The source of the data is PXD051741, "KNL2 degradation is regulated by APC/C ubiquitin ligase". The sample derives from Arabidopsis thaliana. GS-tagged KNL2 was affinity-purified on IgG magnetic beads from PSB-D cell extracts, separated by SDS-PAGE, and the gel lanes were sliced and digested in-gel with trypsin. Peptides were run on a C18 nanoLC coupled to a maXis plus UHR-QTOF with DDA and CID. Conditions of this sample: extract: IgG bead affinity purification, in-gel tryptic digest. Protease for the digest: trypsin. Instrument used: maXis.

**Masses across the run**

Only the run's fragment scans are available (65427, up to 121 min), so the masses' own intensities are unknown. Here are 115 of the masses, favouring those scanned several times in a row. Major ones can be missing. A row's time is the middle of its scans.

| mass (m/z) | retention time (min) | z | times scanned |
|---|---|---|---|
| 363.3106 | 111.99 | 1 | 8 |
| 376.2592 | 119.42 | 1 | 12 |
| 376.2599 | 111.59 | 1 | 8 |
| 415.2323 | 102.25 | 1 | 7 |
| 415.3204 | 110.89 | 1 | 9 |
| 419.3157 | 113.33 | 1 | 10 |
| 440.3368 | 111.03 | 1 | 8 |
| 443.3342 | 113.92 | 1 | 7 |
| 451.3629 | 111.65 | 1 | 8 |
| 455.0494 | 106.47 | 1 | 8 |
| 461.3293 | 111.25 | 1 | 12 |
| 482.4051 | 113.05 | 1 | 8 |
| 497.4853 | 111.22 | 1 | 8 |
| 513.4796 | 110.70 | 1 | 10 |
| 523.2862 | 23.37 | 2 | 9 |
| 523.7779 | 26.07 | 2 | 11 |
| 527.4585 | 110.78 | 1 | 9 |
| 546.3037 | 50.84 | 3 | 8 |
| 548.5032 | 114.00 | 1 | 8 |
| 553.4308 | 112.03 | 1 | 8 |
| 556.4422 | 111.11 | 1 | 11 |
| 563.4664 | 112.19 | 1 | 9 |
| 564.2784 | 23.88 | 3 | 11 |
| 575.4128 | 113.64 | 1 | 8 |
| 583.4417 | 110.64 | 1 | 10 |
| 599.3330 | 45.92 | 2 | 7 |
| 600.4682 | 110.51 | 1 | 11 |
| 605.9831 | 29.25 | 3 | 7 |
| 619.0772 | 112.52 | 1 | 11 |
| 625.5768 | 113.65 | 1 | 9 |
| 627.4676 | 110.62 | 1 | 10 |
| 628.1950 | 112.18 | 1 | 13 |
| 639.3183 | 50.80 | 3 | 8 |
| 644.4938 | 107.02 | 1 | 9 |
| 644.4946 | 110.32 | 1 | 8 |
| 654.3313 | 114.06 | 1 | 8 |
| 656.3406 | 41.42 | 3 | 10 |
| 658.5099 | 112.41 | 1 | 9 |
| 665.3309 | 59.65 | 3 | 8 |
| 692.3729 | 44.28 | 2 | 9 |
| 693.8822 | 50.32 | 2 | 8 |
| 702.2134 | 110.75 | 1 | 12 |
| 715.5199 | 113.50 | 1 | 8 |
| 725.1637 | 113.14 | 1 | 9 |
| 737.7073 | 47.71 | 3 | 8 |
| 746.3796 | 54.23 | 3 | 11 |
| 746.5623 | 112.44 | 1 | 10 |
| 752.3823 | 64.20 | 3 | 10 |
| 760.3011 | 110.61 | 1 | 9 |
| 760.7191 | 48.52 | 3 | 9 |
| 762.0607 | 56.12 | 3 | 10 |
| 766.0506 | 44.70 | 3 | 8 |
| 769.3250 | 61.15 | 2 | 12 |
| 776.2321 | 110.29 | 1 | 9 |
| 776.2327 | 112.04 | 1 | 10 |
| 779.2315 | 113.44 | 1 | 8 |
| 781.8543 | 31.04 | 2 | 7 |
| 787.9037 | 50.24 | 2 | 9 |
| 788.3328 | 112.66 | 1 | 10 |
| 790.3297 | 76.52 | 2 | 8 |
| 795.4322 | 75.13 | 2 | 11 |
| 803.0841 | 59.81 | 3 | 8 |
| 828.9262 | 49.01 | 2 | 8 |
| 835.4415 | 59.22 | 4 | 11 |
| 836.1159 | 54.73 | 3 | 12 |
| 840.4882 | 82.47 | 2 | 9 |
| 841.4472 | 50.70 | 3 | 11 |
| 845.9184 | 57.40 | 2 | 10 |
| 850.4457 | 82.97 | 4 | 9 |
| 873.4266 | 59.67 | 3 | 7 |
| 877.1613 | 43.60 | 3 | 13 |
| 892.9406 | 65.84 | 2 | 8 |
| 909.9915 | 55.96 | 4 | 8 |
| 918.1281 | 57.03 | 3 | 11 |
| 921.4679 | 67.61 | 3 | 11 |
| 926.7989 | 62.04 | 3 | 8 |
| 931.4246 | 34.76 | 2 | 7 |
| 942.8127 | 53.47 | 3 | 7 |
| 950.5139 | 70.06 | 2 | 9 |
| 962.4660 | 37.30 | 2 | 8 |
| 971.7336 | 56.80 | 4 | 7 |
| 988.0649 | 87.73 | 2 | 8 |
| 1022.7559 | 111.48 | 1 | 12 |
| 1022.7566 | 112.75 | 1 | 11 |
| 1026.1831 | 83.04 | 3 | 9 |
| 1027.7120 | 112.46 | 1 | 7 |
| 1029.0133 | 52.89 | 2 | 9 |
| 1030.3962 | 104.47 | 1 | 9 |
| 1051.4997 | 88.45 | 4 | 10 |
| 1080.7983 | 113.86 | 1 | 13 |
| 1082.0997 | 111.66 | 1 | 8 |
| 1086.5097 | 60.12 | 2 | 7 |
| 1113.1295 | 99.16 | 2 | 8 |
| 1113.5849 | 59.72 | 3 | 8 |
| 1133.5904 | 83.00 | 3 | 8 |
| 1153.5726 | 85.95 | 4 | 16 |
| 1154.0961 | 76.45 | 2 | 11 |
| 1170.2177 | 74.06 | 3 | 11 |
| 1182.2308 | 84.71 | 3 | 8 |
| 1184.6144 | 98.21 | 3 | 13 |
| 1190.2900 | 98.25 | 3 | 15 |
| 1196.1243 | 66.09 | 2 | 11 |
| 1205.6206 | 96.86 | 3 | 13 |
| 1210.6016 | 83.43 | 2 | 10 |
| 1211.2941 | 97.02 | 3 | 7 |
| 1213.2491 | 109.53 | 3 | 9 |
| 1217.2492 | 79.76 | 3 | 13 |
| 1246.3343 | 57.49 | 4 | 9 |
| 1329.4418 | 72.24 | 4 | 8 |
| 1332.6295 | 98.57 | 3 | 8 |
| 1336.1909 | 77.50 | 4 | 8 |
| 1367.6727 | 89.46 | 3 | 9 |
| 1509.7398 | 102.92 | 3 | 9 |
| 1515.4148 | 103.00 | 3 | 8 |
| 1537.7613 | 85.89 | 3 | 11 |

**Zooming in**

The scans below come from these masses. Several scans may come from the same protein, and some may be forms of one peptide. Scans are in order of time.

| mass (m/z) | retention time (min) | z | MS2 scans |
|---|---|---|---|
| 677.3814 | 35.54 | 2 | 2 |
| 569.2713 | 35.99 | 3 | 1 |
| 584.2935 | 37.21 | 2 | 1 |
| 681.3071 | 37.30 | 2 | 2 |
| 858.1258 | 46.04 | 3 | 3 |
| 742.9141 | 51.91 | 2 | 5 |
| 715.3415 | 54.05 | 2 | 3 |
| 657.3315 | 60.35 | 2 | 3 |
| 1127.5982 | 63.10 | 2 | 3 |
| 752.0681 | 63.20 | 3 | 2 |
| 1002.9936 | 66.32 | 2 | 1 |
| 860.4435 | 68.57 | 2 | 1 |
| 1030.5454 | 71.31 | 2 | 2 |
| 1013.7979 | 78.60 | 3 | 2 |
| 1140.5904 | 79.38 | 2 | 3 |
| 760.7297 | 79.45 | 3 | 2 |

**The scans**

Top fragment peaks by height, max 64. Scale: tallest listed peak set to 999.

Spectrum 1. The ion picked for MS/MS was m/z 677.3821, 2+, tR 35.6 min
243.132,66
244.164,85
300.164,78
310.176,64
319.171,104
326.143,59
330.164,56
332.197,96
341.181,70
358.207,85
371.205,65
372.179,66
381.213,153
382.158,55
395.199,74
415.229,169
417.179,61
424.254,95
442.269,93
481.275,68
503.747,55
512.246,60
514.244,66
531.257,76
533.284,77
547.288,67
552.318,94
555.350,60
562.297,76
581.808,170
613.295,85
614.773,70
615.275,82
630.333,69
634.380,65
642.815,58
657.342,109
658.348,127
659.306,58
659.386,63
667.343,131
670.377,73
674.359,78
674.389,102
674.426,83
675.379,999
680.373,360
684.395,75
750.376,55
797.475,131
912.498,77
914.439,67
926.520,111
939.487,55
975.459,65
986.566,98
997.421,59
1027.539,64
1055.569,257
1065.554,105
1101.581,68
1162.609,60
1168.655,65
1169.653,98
Plausible peptides:
1. GKIEEIELPTPK, probability 99%
Matched peaks: 244.164 y2; 442.269 y4; 555.350 y5; 684.395 y6; 797.475 y7; 926.520 y8; 1055.569 y9; 1168.655 y10; 670.377 b6; 912.498 b8; 424.254 y4-H2O; 547.288 b10-NH3^2+

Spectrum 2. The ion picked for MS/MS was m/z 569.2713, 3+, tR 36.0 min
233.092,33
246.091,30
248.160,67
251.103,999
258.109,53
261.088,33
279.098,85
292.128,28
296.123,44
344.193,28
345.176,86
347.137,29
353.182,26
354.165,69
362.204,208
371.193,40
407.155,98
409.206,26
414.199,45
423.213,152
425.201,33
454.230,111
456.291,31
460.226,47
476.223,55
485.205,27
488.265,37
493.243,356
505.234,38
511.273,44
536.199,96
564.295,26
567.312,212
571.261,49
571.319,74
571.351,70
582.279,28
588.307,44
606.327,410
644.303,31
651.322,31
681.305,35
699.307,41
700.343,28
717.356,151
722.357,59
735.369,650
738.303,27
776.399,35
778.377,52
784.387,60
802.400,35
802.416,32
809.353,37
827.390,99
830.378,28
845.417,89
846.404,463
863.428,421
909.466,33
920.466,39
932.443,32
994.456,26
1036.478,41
Plausible peptides:
1. GDHGIEEALSWQAHR, probability 25%
Matched peaks: 511.273 y4; 784.387 y6; 738.303 b7; 809.353 b8; 505.234 b10^2+

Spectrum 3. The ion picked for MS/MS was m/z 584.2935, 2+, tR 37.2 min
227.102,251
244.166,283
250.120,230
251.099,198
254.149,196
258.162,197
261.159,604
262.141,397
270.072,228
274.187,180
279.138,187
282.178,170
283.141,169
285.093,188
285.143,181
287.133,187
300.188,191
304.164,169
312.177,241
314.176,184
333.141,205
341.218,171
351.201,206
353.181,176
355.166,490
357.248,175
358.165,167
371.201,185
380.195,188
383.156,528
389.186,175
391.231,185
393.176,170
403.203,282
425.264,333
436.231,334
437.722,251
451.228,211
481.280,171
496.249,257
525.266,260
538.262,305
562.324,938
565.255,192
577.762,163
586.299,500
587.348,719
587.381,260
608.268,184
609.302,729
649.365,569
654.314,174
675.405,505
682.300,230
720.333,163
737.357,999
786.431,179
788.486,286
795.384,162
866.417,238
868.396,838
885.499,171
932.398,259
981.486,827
Plausible peptides:
1. SVLMQASFER, probability 99%
Matched peaks: 304.164 y2; 451.228 y3; 538.262 y4; 609.302 y5; 737.357 y6; 868.396 y7; 981.486 y8; 300.188 b3; 287.133 y2-NH3; 720.333 y6-NH3; 282.178 b3-H2O

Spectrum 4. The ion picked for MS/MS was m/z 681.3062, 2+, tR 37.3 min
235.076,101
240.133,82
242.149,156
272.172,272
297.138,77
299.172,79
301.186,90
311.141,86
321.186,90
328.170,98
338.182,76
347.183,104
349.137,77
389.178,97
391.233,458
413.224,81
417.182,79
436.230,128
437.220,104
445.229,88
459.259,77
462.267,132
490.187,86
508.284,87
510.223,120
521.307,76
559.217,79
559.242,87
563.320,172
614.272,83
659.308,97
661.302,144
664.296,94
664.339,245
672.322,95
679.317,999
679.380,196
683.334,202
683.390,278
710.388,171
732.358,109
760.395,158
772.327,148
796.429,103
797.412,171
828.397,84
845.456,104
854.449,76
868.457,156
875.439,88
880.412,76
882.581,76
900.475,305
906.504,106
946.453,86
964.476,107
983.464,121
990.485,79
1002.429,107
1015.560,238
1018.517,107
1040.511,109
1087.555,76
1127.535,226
Plausible peptides:
1. M[+15.9949]SSGDASFTAPFK, probability 99%
Matched peaks: 391.233 y3; 462.267 y4; 563.320 y5; 710.388 y6; 797.412 y7; 868.457 y8; 983.464 y9; 1040.511 y10; 1127.535 y11; 235.076 b2; 347.183 y6-NH3^2+

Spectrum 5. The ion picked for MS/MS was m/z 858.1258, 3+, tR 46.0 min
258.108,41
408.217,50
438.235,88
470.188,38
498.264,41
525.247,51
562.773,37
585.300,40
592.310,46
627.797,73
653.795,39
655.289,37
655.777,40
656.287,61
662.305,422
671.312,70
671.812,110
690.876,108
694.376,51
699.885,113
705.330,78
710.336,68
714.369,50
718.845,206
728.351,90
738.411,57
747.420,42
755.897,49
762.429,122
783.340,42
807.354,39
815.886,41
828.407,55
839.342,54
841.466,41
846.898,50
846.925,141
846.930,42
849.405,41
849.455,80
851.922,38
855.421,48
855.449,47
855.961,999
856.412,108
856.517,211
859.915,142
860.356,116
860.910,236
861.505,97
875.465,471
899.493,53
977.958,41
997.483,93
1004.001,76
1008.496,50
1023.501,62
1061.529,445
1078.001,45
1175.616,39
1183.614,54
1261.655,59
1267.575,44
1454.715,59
Plausible peptides:
1. KIEAGTAIGTIGAQSIGEPGTQMTLK, probability 60%
Matched peaks: 875.465 y8; 438.235 y8^2+; 1061.529 y10; 1261.655 y12; 699.885 b15^2+; 849.455 b18^2+; 690.876 b15-H2O^2+; 747.420 b16-H2O^2+; 258.108 EAG internal

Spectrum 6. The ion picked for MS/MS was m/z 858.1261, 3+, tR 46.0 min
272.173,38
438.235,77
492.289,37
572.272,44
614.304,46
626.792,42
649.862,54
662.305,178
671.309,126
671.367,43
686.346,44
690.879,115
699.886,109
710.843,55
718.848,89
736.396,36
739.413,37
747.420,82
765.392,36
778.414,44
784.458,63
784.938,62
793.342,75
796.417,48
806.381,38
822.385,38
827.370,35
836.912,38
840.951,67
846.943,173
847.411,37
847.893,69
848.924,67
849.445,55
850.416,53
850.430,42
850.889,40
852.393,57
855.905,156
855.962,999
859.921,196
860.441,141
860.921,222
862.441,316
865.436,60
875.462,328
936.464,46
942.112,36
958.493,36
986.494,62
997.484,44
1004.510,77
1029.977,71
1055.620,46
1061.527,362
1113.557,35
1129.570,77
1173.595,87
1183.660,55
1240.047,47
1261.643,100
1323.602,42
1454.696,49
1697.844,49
Plausible peptides:
1. KIEAGTAIGTIGAQSIGEPGTQMTLK, probability 90%
Matched peaks: 492.289 y4; 778.414 y7; 875.462 y8; 438.235 y8^2+; 1004.510 y9; 1061.527 y10; 1261.643 y12; 671.367 b7; 784.458 b8; 1055.620 b11; 1183.660 b13; 699.886 b15^2+; 784.938 b17^2+; 849.445 b18^2+; 986.494 y9-H2O; 686.346 y13-H2O^2+; 690.879 b15-H2O^2+; 747.420 b16-H2O^2+; 840.951 b18-NH3^2+

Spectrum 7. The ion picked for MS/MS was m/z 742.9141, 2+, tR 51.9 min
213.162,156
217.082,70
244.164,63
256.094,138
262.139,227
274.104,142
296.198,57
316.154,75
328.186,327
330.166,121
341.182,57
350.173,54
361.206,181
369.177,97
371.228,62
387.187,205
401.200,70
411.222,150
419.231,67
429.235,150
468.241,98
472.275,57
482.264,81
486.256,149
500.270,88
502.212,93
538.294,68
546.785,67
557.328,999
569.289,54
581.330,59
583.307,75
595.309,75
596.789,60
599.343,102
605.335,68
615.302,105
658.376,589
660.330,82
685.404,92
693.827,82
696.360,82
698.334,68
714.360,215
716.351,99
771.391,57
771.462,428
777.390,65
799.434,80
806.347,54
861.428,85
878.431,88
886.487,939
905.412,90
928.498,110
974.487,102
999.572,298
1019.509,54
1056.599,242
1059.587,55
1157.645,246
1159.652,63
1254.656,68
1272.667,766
Plausible peptides:
1. VLDTGLDITPVVDK, probability 99%
Matched peaks: 262.139 y2; 361.206 y3; 557.328 y5; 658.376 y6; 771.462 y7; 886.487 y8; 999.572 y9; 1056.599 y10; 1157.645 y11; 1272.667 y12; 213.162 b2; 328.186 b3; 429.235 b4; 486.256 b5; 599.343 b6; 714.360 b7; 928.498 b9; 1254.656 y12-H2O; 411.222 b4-H2O; 468.241 b5-H2O; 581.330 b6-H2O; 696.360 b7-H2O; 217.082 DT internal; 256.094 DTG-H2O internal; 274.104 DTG internal; 296.198 PVV internal; 330.166 LDT internal; 387.187 LDTG internal

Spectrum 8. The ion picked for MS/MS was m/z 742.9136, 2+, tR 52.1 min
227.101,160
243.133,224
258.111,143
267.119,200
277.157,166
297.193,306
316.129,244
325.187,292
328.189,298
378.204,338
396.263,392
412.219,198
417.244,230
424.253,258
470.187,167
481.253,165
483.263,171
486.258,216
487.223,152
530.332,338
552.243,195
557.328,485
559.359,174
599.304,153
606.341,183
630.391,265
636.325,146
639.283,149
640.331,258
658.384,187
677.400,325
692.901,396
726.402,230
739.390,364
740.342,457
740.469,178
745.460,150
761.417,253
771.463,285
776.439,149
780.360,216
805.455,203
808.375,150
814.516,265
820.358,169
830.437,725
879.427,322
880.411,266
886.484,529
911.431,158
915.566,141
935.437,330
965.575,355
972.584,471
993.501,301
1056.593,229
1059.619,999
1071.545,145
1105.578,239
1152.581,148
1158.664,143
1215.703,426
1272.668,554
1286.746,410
Same precursor as scan 7 and at about the same time. The peaks in common include scan 7's b3, b5, y5, y6, y7, y8, y10 and y12.
Plausible peptides:
1. VLDTGLDITPVVDK, probability 99%
Matched peaks: 557.328 y5; 658.384 y6; 771.463 y7; 886.484 y8; 1056.593 y10; 1272.668 y12; 328.189 b3; 486.258 b5
Likely also present: VPAGVSGTALAASLLR/2 at m/z 741.93, with 325.187 b4; 424.253 b5; 559.359 y5; 630.391 y6; 814.516 y8; 915.566 y9; 972.584 y10; 1059.619 y11; 1215.703 y13; 1286.746 y14

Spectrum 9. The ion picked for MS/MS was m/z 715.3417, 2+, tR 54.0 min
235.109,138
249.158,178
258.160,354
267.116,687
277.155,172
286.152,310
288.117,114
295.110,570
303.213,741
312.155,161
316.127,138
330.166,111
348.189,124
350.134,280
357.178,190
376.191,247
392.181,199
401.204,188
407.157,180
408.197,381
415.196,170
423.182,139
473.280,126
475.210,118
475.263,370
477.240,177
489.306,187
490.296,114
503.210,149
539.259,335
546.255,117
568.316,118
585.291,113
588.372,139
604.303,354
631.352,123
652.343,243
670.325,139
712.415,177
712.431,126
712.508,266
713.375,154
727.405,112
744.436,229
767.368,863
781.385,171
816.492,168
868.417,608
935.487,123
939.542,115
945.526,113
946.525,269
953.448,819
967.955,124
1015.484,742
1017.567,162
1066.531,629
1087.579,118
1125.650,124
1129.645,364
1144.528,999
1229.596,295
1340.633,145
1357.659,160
Plausible peptides:
1. VWEFSELYGSGR, probability 99%
Matched peaks: 376.191 y4; 539.259 y5; 652.343 y6; 781.385 y7; 868.417 y8; 1015.484 y9; 1144.528 y10; 286.152 b2; 415.196 b3; 258.160 a2; 312.155 SEL-H2O internal; 330.166 SEL internal

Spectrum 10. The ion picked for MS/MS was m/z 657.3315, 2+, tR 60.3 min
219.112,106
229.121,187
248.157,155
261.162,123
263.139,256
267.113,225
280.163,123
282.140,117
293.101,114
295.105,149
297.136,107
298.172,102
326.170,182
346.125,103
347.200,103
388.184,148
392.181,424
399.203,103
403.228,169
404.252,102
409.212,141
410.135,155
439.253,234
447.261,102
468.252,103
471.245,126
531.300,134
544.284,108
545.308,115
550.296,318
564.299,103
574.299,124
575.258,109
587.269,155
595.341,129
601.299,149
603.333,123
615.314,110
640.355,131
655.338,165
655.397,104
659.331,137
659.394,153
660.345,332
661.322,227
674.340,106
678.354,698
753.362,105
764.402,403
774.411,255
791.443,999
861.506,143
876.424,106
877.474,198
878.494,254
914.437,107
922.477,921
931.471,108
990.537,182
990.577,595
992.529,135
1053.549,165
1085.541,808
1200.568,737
Plausible peptides:
1. IDYMIQFLDR, probability 99%
Matched peaks: 403.228 y3; 550.296 y4; 678.354 y5; 791.443 y6; 922.477 y7; 1085.541 y8; 1200.568 y9; 229.121 b2; 392.181 b3; 660.345 y5-H2O; 661.322 y5-NH3; 774.411 y6-NH3; 410.135 DYM internal

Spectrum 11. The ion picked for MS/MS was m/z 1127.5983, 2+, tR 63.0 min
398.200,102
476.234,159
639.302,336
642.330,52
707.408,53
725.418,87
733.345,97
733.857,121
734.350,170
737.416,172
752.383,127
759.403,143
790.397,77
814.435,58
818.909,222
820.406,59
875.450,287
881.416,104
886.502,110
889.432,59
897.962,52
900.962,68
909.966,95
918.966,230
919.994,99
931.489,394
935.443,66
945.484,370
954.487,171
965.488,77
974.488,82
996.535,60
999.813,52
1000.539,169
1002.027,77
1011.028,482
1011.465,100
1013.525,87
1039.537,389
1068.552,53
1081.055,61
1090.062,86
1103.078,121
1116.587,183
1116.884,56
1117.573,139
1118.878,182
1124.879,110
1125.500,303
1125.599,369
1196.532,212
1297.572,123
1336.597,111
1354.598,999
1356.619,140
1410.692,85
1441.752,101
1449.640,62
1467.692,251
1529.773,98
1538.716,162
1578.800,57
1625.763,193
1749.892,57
Plausible peptides:
1. NISTPVISAELENPLELTSAR, probability 90%
Matched peaks: 886.502 y8; 1000.539 y9; 1529.773 y14; 919.994 y17^2+; 725.418 b7; 1125.599 b11; 398.200 b4-H2O; 707.408 b7-H2O

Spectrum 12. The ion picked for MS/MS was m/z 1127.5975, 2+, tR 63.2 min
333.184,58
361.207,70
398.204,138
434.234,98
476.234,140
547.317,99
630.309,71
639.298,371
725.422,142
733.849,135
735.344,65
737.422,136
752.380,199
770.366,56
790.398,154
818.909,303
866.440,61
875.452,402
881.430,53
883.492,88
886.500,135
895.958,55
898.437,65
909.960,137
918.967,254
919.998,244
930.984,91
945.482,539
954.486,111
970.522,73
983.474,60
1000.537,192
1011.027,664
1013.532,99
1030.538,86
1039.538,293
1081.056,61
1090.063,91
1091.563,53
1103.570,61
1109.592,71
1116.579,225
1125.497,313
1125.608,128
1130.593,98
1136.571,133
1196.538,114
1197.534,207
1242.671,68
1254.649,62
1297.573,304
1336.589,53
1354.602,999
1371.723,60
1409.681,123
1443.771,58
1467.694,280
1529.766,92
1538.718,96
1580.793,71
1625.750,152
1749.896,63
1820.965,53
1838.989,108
The same precursor as scan 11 and at about the same time. The peaks in common include that scan's b7, b11, y8, y9, y14 and y17^2+.
Plausible peptides:
1. NISTPVISAELENPLELTSAR, probability 99%
Matched peaks: 333.184 y3; 434.234 y4; 547.317 y5; 886.500 y8; 1000.537 y9; 1242.671 y11; 1371.723 y12; 1529.766 y14; 1838.989 y17; 919.998 y17^2+; 970.522 y18^2+; 725.422 b7; 883.492 b9; 1125.608 b11; 1254.649 b12; 1820.965 b17; 398.204 b4-H2O

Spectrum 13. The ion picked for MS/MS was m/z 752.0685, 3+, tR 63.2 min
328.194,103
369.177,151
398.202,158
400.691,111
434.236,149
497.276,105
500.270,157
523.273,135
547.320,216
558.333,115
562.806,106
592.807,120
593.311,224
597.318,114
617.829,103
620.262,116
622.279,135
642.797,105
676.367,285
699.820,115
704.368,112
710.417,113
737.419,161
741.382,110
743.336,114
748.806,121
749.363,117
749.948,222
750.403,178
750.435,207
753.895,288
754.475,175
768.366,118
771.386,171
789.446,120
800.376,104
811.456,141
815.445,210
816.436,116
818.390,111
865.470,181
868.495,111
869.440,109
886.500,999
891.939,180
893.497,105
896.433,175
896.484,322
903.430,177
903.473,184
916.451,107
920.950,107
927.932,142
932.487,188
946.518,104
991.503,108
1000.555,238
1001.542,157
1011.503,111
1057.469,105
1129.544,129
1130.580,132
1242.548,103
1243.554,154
Same neutral mass as scan 12, at another charge and at about the same time. The peaks in common include that scan's y4, y5 and y8.
Plausible peptides:
1. NISTPVISAELENPLELTSAR, probability 90%
Matched peaks: 434.236 y4; 547.320 y5; 676.367 y6; 789.446 y7; 886.500 y8; 868.495 y8-H2O; 398.202 b4-H2O; 865.470 b9-H2O

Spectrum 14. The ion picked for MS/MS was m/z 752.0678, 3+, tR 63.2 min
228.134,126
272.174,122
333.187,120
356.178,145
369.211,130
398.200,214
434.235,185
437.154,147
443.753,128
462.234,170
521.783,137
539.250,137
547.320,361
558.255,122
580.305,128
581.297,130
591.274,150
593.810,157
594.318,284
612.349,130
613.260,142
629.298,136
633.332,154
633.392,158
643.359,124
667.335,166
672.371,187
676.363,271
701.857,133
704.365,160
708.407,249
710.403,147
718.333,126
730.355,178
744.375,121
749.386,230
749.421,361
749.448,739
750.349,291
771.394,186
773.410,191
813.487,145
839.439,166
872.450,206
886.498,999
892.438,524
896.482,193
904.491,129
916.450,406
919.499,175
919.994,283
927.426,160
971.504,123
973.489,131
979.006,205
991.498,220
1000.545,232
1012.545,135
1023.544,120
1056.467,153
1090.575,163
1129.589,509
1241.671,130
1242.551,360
The same neutral mass as scan 11, in a different charge state and at about the same time. Shared peaks include that scan's y8, y9 and y17^2+.
Plausible peptides:
1. NISTPVISAELENPLELTSAR, probability 99%
Matched peaks: 333.187 y3; 434.235 y4; 547.320 y5; 676.363 y6; 886.498 y8; 443.753 y8^2+; 1000.545 y9; 1129.589 y10; 919.994 y17^2+; 228.134 b2; 398.200 b4-H2O; 594.318 b6-H2O

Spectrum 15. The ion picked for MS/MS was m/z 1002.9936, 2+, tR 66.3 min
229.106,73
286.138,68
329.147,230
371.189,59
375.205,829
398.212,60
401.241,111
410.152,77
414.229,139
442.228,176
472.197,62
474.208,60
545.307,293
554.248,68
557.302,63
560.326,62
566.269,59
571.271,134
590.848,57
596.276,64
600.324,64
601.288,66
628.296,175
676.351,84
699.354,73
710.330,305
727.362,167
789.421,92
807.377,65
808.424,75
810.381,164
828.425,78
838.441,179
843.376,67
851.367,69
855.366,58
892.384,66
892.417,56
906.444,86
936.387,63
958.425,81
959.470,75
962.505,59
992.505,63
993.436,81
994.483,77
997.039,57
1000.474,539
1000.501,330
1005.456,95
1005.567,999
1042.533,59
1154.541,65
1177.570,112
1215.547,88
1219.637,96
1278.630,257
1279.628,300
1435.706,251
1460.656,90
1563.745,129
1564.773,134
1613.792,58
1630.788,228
Plausible peptides:
1. VDNIEGVTEC[+57.0215]VIMGIPMK, probability 99%
Matched peaks: 375.205 y3; 545.307 y5; 676.351 y6; 789.421 y7; 1177.570 y10; 1278.630 y11; 1563.745 y14; 329.147 b3; 442.228 b4; 571.271 b5; 628.296 b6; 727.362 b7; 828.425 b8; 1460.656 b13; 1630.788 b15; 554.248 b5-NH3; 710.330 b7-NH3; 994.483 precursor-NH3^2+; 286.138 EGV internal; 1279.628 y11 isotope

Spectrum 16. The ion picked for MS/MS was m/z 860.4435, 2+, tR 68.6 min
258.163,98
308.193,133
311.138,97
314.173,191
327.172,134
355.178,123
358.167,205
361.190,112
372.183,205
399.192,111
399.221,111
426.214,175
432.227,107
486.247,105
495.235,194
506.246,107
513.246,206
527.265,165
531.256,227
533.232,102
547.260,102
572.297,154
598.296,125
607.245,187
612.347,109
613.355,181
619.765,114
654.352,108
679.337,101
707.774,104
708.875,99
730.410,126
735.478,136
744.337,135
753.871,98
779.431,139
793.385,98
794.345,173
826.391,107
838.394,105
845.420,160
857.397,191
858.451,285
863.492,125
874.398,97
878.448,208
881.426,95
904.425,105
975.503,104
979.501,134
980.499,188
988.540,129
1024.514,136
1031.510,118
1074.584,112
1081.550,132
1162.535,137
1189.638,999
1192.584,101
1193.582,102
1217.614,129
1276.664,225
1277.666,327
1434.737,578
Plausible peptides:
1. VWSASPLTFAIWDAR, probability 99%
Matched peaks: 361.190 y3; 547.260 y4; 878.448 y7; 979.501 y8; 1189.638 y10; 1276.664 y11; 1434.737 y13; 531.256 b5; 1074.584 y9-H2O; 708.875 y13-H2O^2+; 355.178 b3-H2O; 426.214 b4-H2O; 513.246 b5-H2O; 258.163 a2; 399.221 SPLT internal; 1277.666 y11 isotope

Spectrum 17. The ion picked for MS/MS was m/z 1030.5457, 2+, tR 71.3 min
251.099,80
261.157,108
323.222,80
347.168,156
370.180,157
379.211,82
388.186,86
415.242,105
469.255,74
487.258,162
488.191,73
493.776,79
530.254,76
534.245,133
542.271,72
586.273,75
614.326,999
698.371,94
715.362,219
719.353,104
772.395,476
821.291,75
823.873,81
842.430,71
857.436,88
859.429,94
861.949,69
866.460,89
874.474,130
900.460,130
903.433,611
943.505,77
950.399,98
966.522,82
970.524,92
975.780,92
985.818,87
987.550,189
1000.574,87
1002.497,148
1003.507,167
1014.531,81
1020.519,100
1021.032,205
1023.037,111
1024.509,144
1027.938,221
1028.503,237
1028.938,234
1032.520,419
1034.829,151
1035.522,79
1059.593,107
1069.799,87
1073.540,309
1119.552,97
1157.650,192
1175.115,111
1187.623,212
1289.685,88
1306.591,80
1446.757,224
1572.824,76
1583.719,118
Plausible peptides:
1. LFVEGTNLLAVMGTPGIN[+0.9840]GR, probability 80%
Matched peaks: 347.168 y3; 614.326 y6; 715.362 y7; 772.395 y8; 903.433 y9; 1002.497 y10; 1073.540 y11; 900.460 y18^2+; 261.157 b2; 874.474 b8; 987.550 b9; 1157.650 b11; 1446.757 b14; 698.371 y14-H2O^2+; 842.430 y17-NH3^2+; 857.436 b8-NH3; 970.524 b9-NH3; 1003.507 y10 isotope

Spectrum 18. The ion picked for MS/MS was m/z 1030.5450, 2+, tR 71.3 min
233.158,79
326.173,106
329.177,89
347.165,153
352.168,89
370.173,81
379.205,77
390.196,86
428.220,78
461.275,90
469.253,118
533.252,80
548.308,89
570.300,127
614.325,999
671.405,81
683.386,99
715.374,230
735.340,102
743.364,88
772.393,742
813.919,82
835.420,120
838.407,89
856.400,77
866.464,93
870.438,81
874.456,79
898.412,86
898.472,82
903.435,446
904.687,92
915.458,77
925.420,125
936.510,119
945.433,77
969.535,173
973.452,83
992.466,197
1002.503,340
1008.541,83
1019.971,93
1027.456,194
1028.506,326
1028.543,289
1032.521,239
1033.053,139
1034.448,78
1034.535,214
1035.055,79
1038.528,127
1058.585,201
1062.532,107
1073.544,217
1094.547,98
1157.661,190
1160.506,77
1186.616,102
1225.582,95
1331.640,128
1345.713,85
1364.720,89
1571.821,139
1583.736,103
Plausible peptides:
1. LFVEGTNLLAVMGTPGIN[+0.9840]GR, probability 80%
Matched peaks: 347.165 y3; 614.325 y6; 715.374 y7; 772.393 y8; 903.435 y9; 1002.503 y10; 1073.544 y11; 1186.616 y12; 1571.821 y16; 874.456 b8; 1058.585 b10; 1157.661 b11; 1345.713 b13; 743.364 b7-H2O; 969.535 b9-H2O

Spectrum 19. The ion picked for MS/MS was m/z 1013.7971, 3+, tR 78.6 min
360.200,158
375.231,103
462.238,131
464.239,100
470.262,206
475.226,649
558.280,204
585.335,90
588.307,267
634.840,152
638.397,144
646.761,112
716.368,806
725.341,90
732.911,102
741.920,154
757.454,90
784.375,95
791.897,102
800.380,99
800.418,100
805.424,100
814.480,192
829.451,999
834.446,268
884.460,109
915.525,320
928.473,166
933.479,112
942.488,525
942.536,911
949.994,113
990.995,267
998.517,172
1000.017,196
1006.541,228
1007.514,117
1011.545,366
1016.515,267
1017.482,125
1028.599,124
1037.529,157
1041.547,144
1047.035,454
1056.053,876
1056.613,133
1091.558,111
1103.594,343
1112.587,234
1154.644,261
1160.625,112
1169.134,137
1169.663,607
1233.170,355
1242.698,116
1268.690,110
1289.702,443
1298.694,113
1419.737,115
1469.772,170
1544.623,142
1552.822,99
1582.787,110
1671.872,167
Plausible peptides:
1. QNDQNDDVFSFFSPSFSAATPSTLFNR, probability 60%
Matched peaks: 834.446 y7; 1006.541 y9; 1582.787 y15; 791.897 y15^2+; 1544.623 b13

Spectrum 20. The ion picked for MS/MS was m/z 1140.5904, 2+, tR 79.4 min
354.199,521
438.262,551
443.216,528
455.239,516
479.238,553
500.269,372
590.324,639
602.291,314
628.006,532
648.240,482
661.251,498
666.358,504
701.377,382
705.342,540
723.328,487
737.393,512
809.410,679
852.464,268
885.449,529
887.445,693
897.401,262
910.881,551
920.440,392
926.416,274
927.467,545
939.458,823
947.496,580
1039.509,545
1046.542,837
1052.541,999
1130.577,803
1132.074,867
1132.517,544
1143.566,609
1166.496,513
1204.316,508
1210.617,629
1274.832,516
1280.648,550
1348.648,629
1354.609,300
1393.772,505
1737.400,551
Plausible peptides:
1. TTLGQVAESIEVLMTSTSASVR, probability 60%
Matched peaks: 939.458 y9; 1052.541 y10; 1280.648 y12; 887.445 b9; 1210.617 b12-H2O; 1132.074 precursor-NH3^2+

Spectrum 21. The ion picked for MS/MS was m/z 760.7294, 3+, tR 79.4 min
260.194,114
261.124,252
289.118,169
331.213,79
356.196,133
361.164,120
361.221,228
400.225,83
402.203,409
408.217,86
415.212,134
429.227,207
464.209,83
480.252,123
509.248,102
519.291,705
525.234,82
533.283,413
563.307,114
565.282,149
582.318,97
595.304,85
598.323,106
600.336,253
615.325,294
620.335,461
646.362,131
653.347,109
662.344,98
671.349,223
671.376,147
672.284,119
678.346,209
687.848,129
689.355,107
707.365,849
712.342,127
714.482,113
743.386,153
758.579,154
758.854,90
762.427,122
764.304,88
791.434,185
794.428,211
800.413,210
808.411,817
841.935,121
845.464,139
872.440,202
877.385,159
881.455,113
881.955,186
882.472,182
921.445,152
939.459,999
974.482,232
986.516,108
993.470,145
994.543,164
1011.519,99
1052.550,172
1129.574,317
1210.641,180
Plausible peptides:
1. TTLGQVAESIEVLMTSTSASVR, probability 99%
Matched peaks: 361.221 y3; 519.291 y5; 620.335 y6; 707.365 y7; 808.411 y8; 939.459 y9; 1052.550 y10; 600.336 b6; 671.376 b7; 800.413 b8; 1129.574 b11; 689.355 y7-H2O; 921.445 y9-H2O; 881.455 y17-H2O^2+; 881.955 y17-NH3^2+; 974.482 y19-NH3^2+; 582.318 b6-H2O; 1210.641 b12-H2O; 356.196 GQVA internal

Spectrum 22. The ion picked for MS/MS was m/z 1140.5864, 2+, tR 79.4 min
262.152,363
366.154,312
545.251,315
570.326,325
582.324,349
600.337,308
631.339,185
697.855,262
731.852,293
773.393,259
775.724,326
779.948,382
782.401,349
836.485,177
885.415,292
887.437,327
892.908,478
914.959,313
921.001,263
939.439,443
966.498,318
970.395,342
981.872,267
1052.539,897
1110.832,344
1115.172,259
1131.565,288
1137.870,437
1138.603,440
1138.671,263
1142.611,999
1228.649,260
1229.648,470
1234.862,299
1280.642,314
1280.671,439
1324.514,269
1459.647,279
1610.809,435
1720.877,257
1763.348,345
Same neutral mass as scan 21, in a different charge state and at about the same time. Recurring here: that scan's b6, y9 and y10.
Plausible peptides:
1. TTLGQVAESIEVLMTSTSASVR, probability 60%
Matched peaks: 939.439 y9; 1052.539 y10; 1280.642 y12; 600.337 b6; 887.437 b9; 1228.649 b12; 582.324 b6-H2O; 782.401 b8-H2O; 1131.565 precursor-H2O^2+

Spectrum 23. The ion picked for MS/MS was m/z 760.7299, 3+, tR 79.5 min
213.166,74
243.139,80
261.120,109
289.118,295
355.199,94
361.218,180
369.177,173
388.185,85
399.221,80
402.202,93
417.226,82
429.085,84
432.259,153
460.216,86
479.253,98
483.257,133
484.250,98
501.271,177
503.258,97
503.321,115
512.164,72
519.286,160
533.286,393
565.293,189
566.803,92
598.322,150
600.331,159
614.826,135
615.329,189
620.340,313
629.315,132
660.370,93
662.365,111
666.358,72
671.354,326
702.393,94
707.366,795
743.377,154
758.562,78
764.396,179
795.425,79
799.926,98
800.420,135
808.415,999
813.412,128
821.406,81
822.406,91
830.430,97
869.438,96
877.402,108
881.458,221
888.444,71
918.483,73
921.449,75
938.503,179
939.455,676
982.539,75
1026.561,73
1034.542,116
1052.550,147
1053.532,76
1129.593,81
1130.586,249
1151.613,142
Same precursor as scan 21 and at about the same time. Shared peaks include that scan's b11, y3, y5, y6, y7, y8, y9 and y10.
Plausible peptides:
1. TTLGQVAESIEVLMTSTSASVR, probability 99%
Matched peaks: 361.218 y3; 432.259 y4; 519.286 y5; 620.340 y6; 707.366 y7; 808.415 y8; 939.455 y9; 1052.550 y10; 1151.613 y11; 501.271 b5; 600.331 b6; 800.420 b8; 1129.593 b11; 921.449 y9-H2O; 1034.542 y10-H2O; 881.458 y17-H2O^2+; 355.199 b4-H2O; 483.257 b5-H2O; 484.250 b5-NH3; 869.438 b9-H2O; 982.539 b10-H2O

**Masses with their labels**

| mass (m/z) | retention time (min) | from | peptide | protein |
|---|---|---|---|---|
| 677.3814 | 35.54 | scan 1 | GKIEEIELPTPK | PRMT11 |
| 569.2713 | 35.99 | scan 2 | GDHGIEEALSWQAHR (only a guess) | IP5P15, if the peptide is right |
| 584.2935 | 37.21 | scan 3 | SVLMQASFER | NRPC1 |
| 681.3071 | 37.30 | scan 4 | M[+15.9949]SSGDASFTAPFK | PRMT11 |
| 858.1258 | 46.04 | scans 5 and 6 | KIEAGTAIGTIGAQSIGEPGTQMTLK | NRPC1 |
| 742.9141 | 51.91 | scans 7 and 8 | VLDTGLDITPVVDK | NRPC1 |
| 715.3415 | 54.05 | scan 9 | VWEFSELYGSGR | IP5P15 |
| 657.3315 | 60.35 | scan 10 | IDYMIQFLDR | IP5P15 |
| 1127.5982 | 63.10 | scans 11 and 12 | NISTPVISAELENPLELTSAR | NRPC1 |
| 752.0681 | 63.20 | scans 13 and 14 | NISTPVISAELENPLELTSAR | NRPC1 |
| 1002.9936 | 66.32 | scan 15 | VDNIEGVTEC[+57.0215]VIMGIPMK | NRPC1 |
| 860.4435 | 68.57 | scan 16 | VWSASPLTFAIWDAR | IP5P15 |
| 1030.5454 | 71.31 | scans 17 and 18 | LFVEGTNLLAVMGTPGIN[+0.9840]GR (uncertain) | NRPC1, if the peptide is right |
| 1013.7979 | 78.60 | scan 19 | QNDQNDDVFSFFSPSFSAATPSTLFNR (uncertain) | IP5P15, if the peptide is right |
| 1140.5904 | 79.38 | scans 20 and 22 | TTLGQVAESIEVLMTSTSASVR (uncertain) | NRPC1, if the peptide is right |
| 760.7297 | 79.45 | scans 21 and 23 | TTLGQVAESIEVLMTSTSASVR | NRPC1 |

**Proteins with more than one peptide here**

- Scans 1 and 4: 2 peptides of Protein arginine N-methyltransferase 1.1 (PRMT11, Q9SU94). These scans cover residues 163-174 and 279-291 of its 390 residues.
- Scans 3, 6, 7, 8, 11, 12, 13, 14, 15, 21 and 23: 6 peptides of DNA-directed RNA polymerase III subunit 1 (NRPC1, F4JXF9). These scans cover residues 1017-1042, 1070-1090, 1099-1120, 1159-1172, 1309-1318 and 1332-1349 of its 1376 residues. Scans 5, 17, 18, 20 and 22 may belong here too.
- Scans 9, 10 and 16: 3 peptides of Type II inositol polyphosphate 5-phosphatase 15 (IP5P15, Q84W55). These scans cover residues 56-65, 151-162 and 313-327 of its 1101 residues. Scans 2 and 19 may belong here too.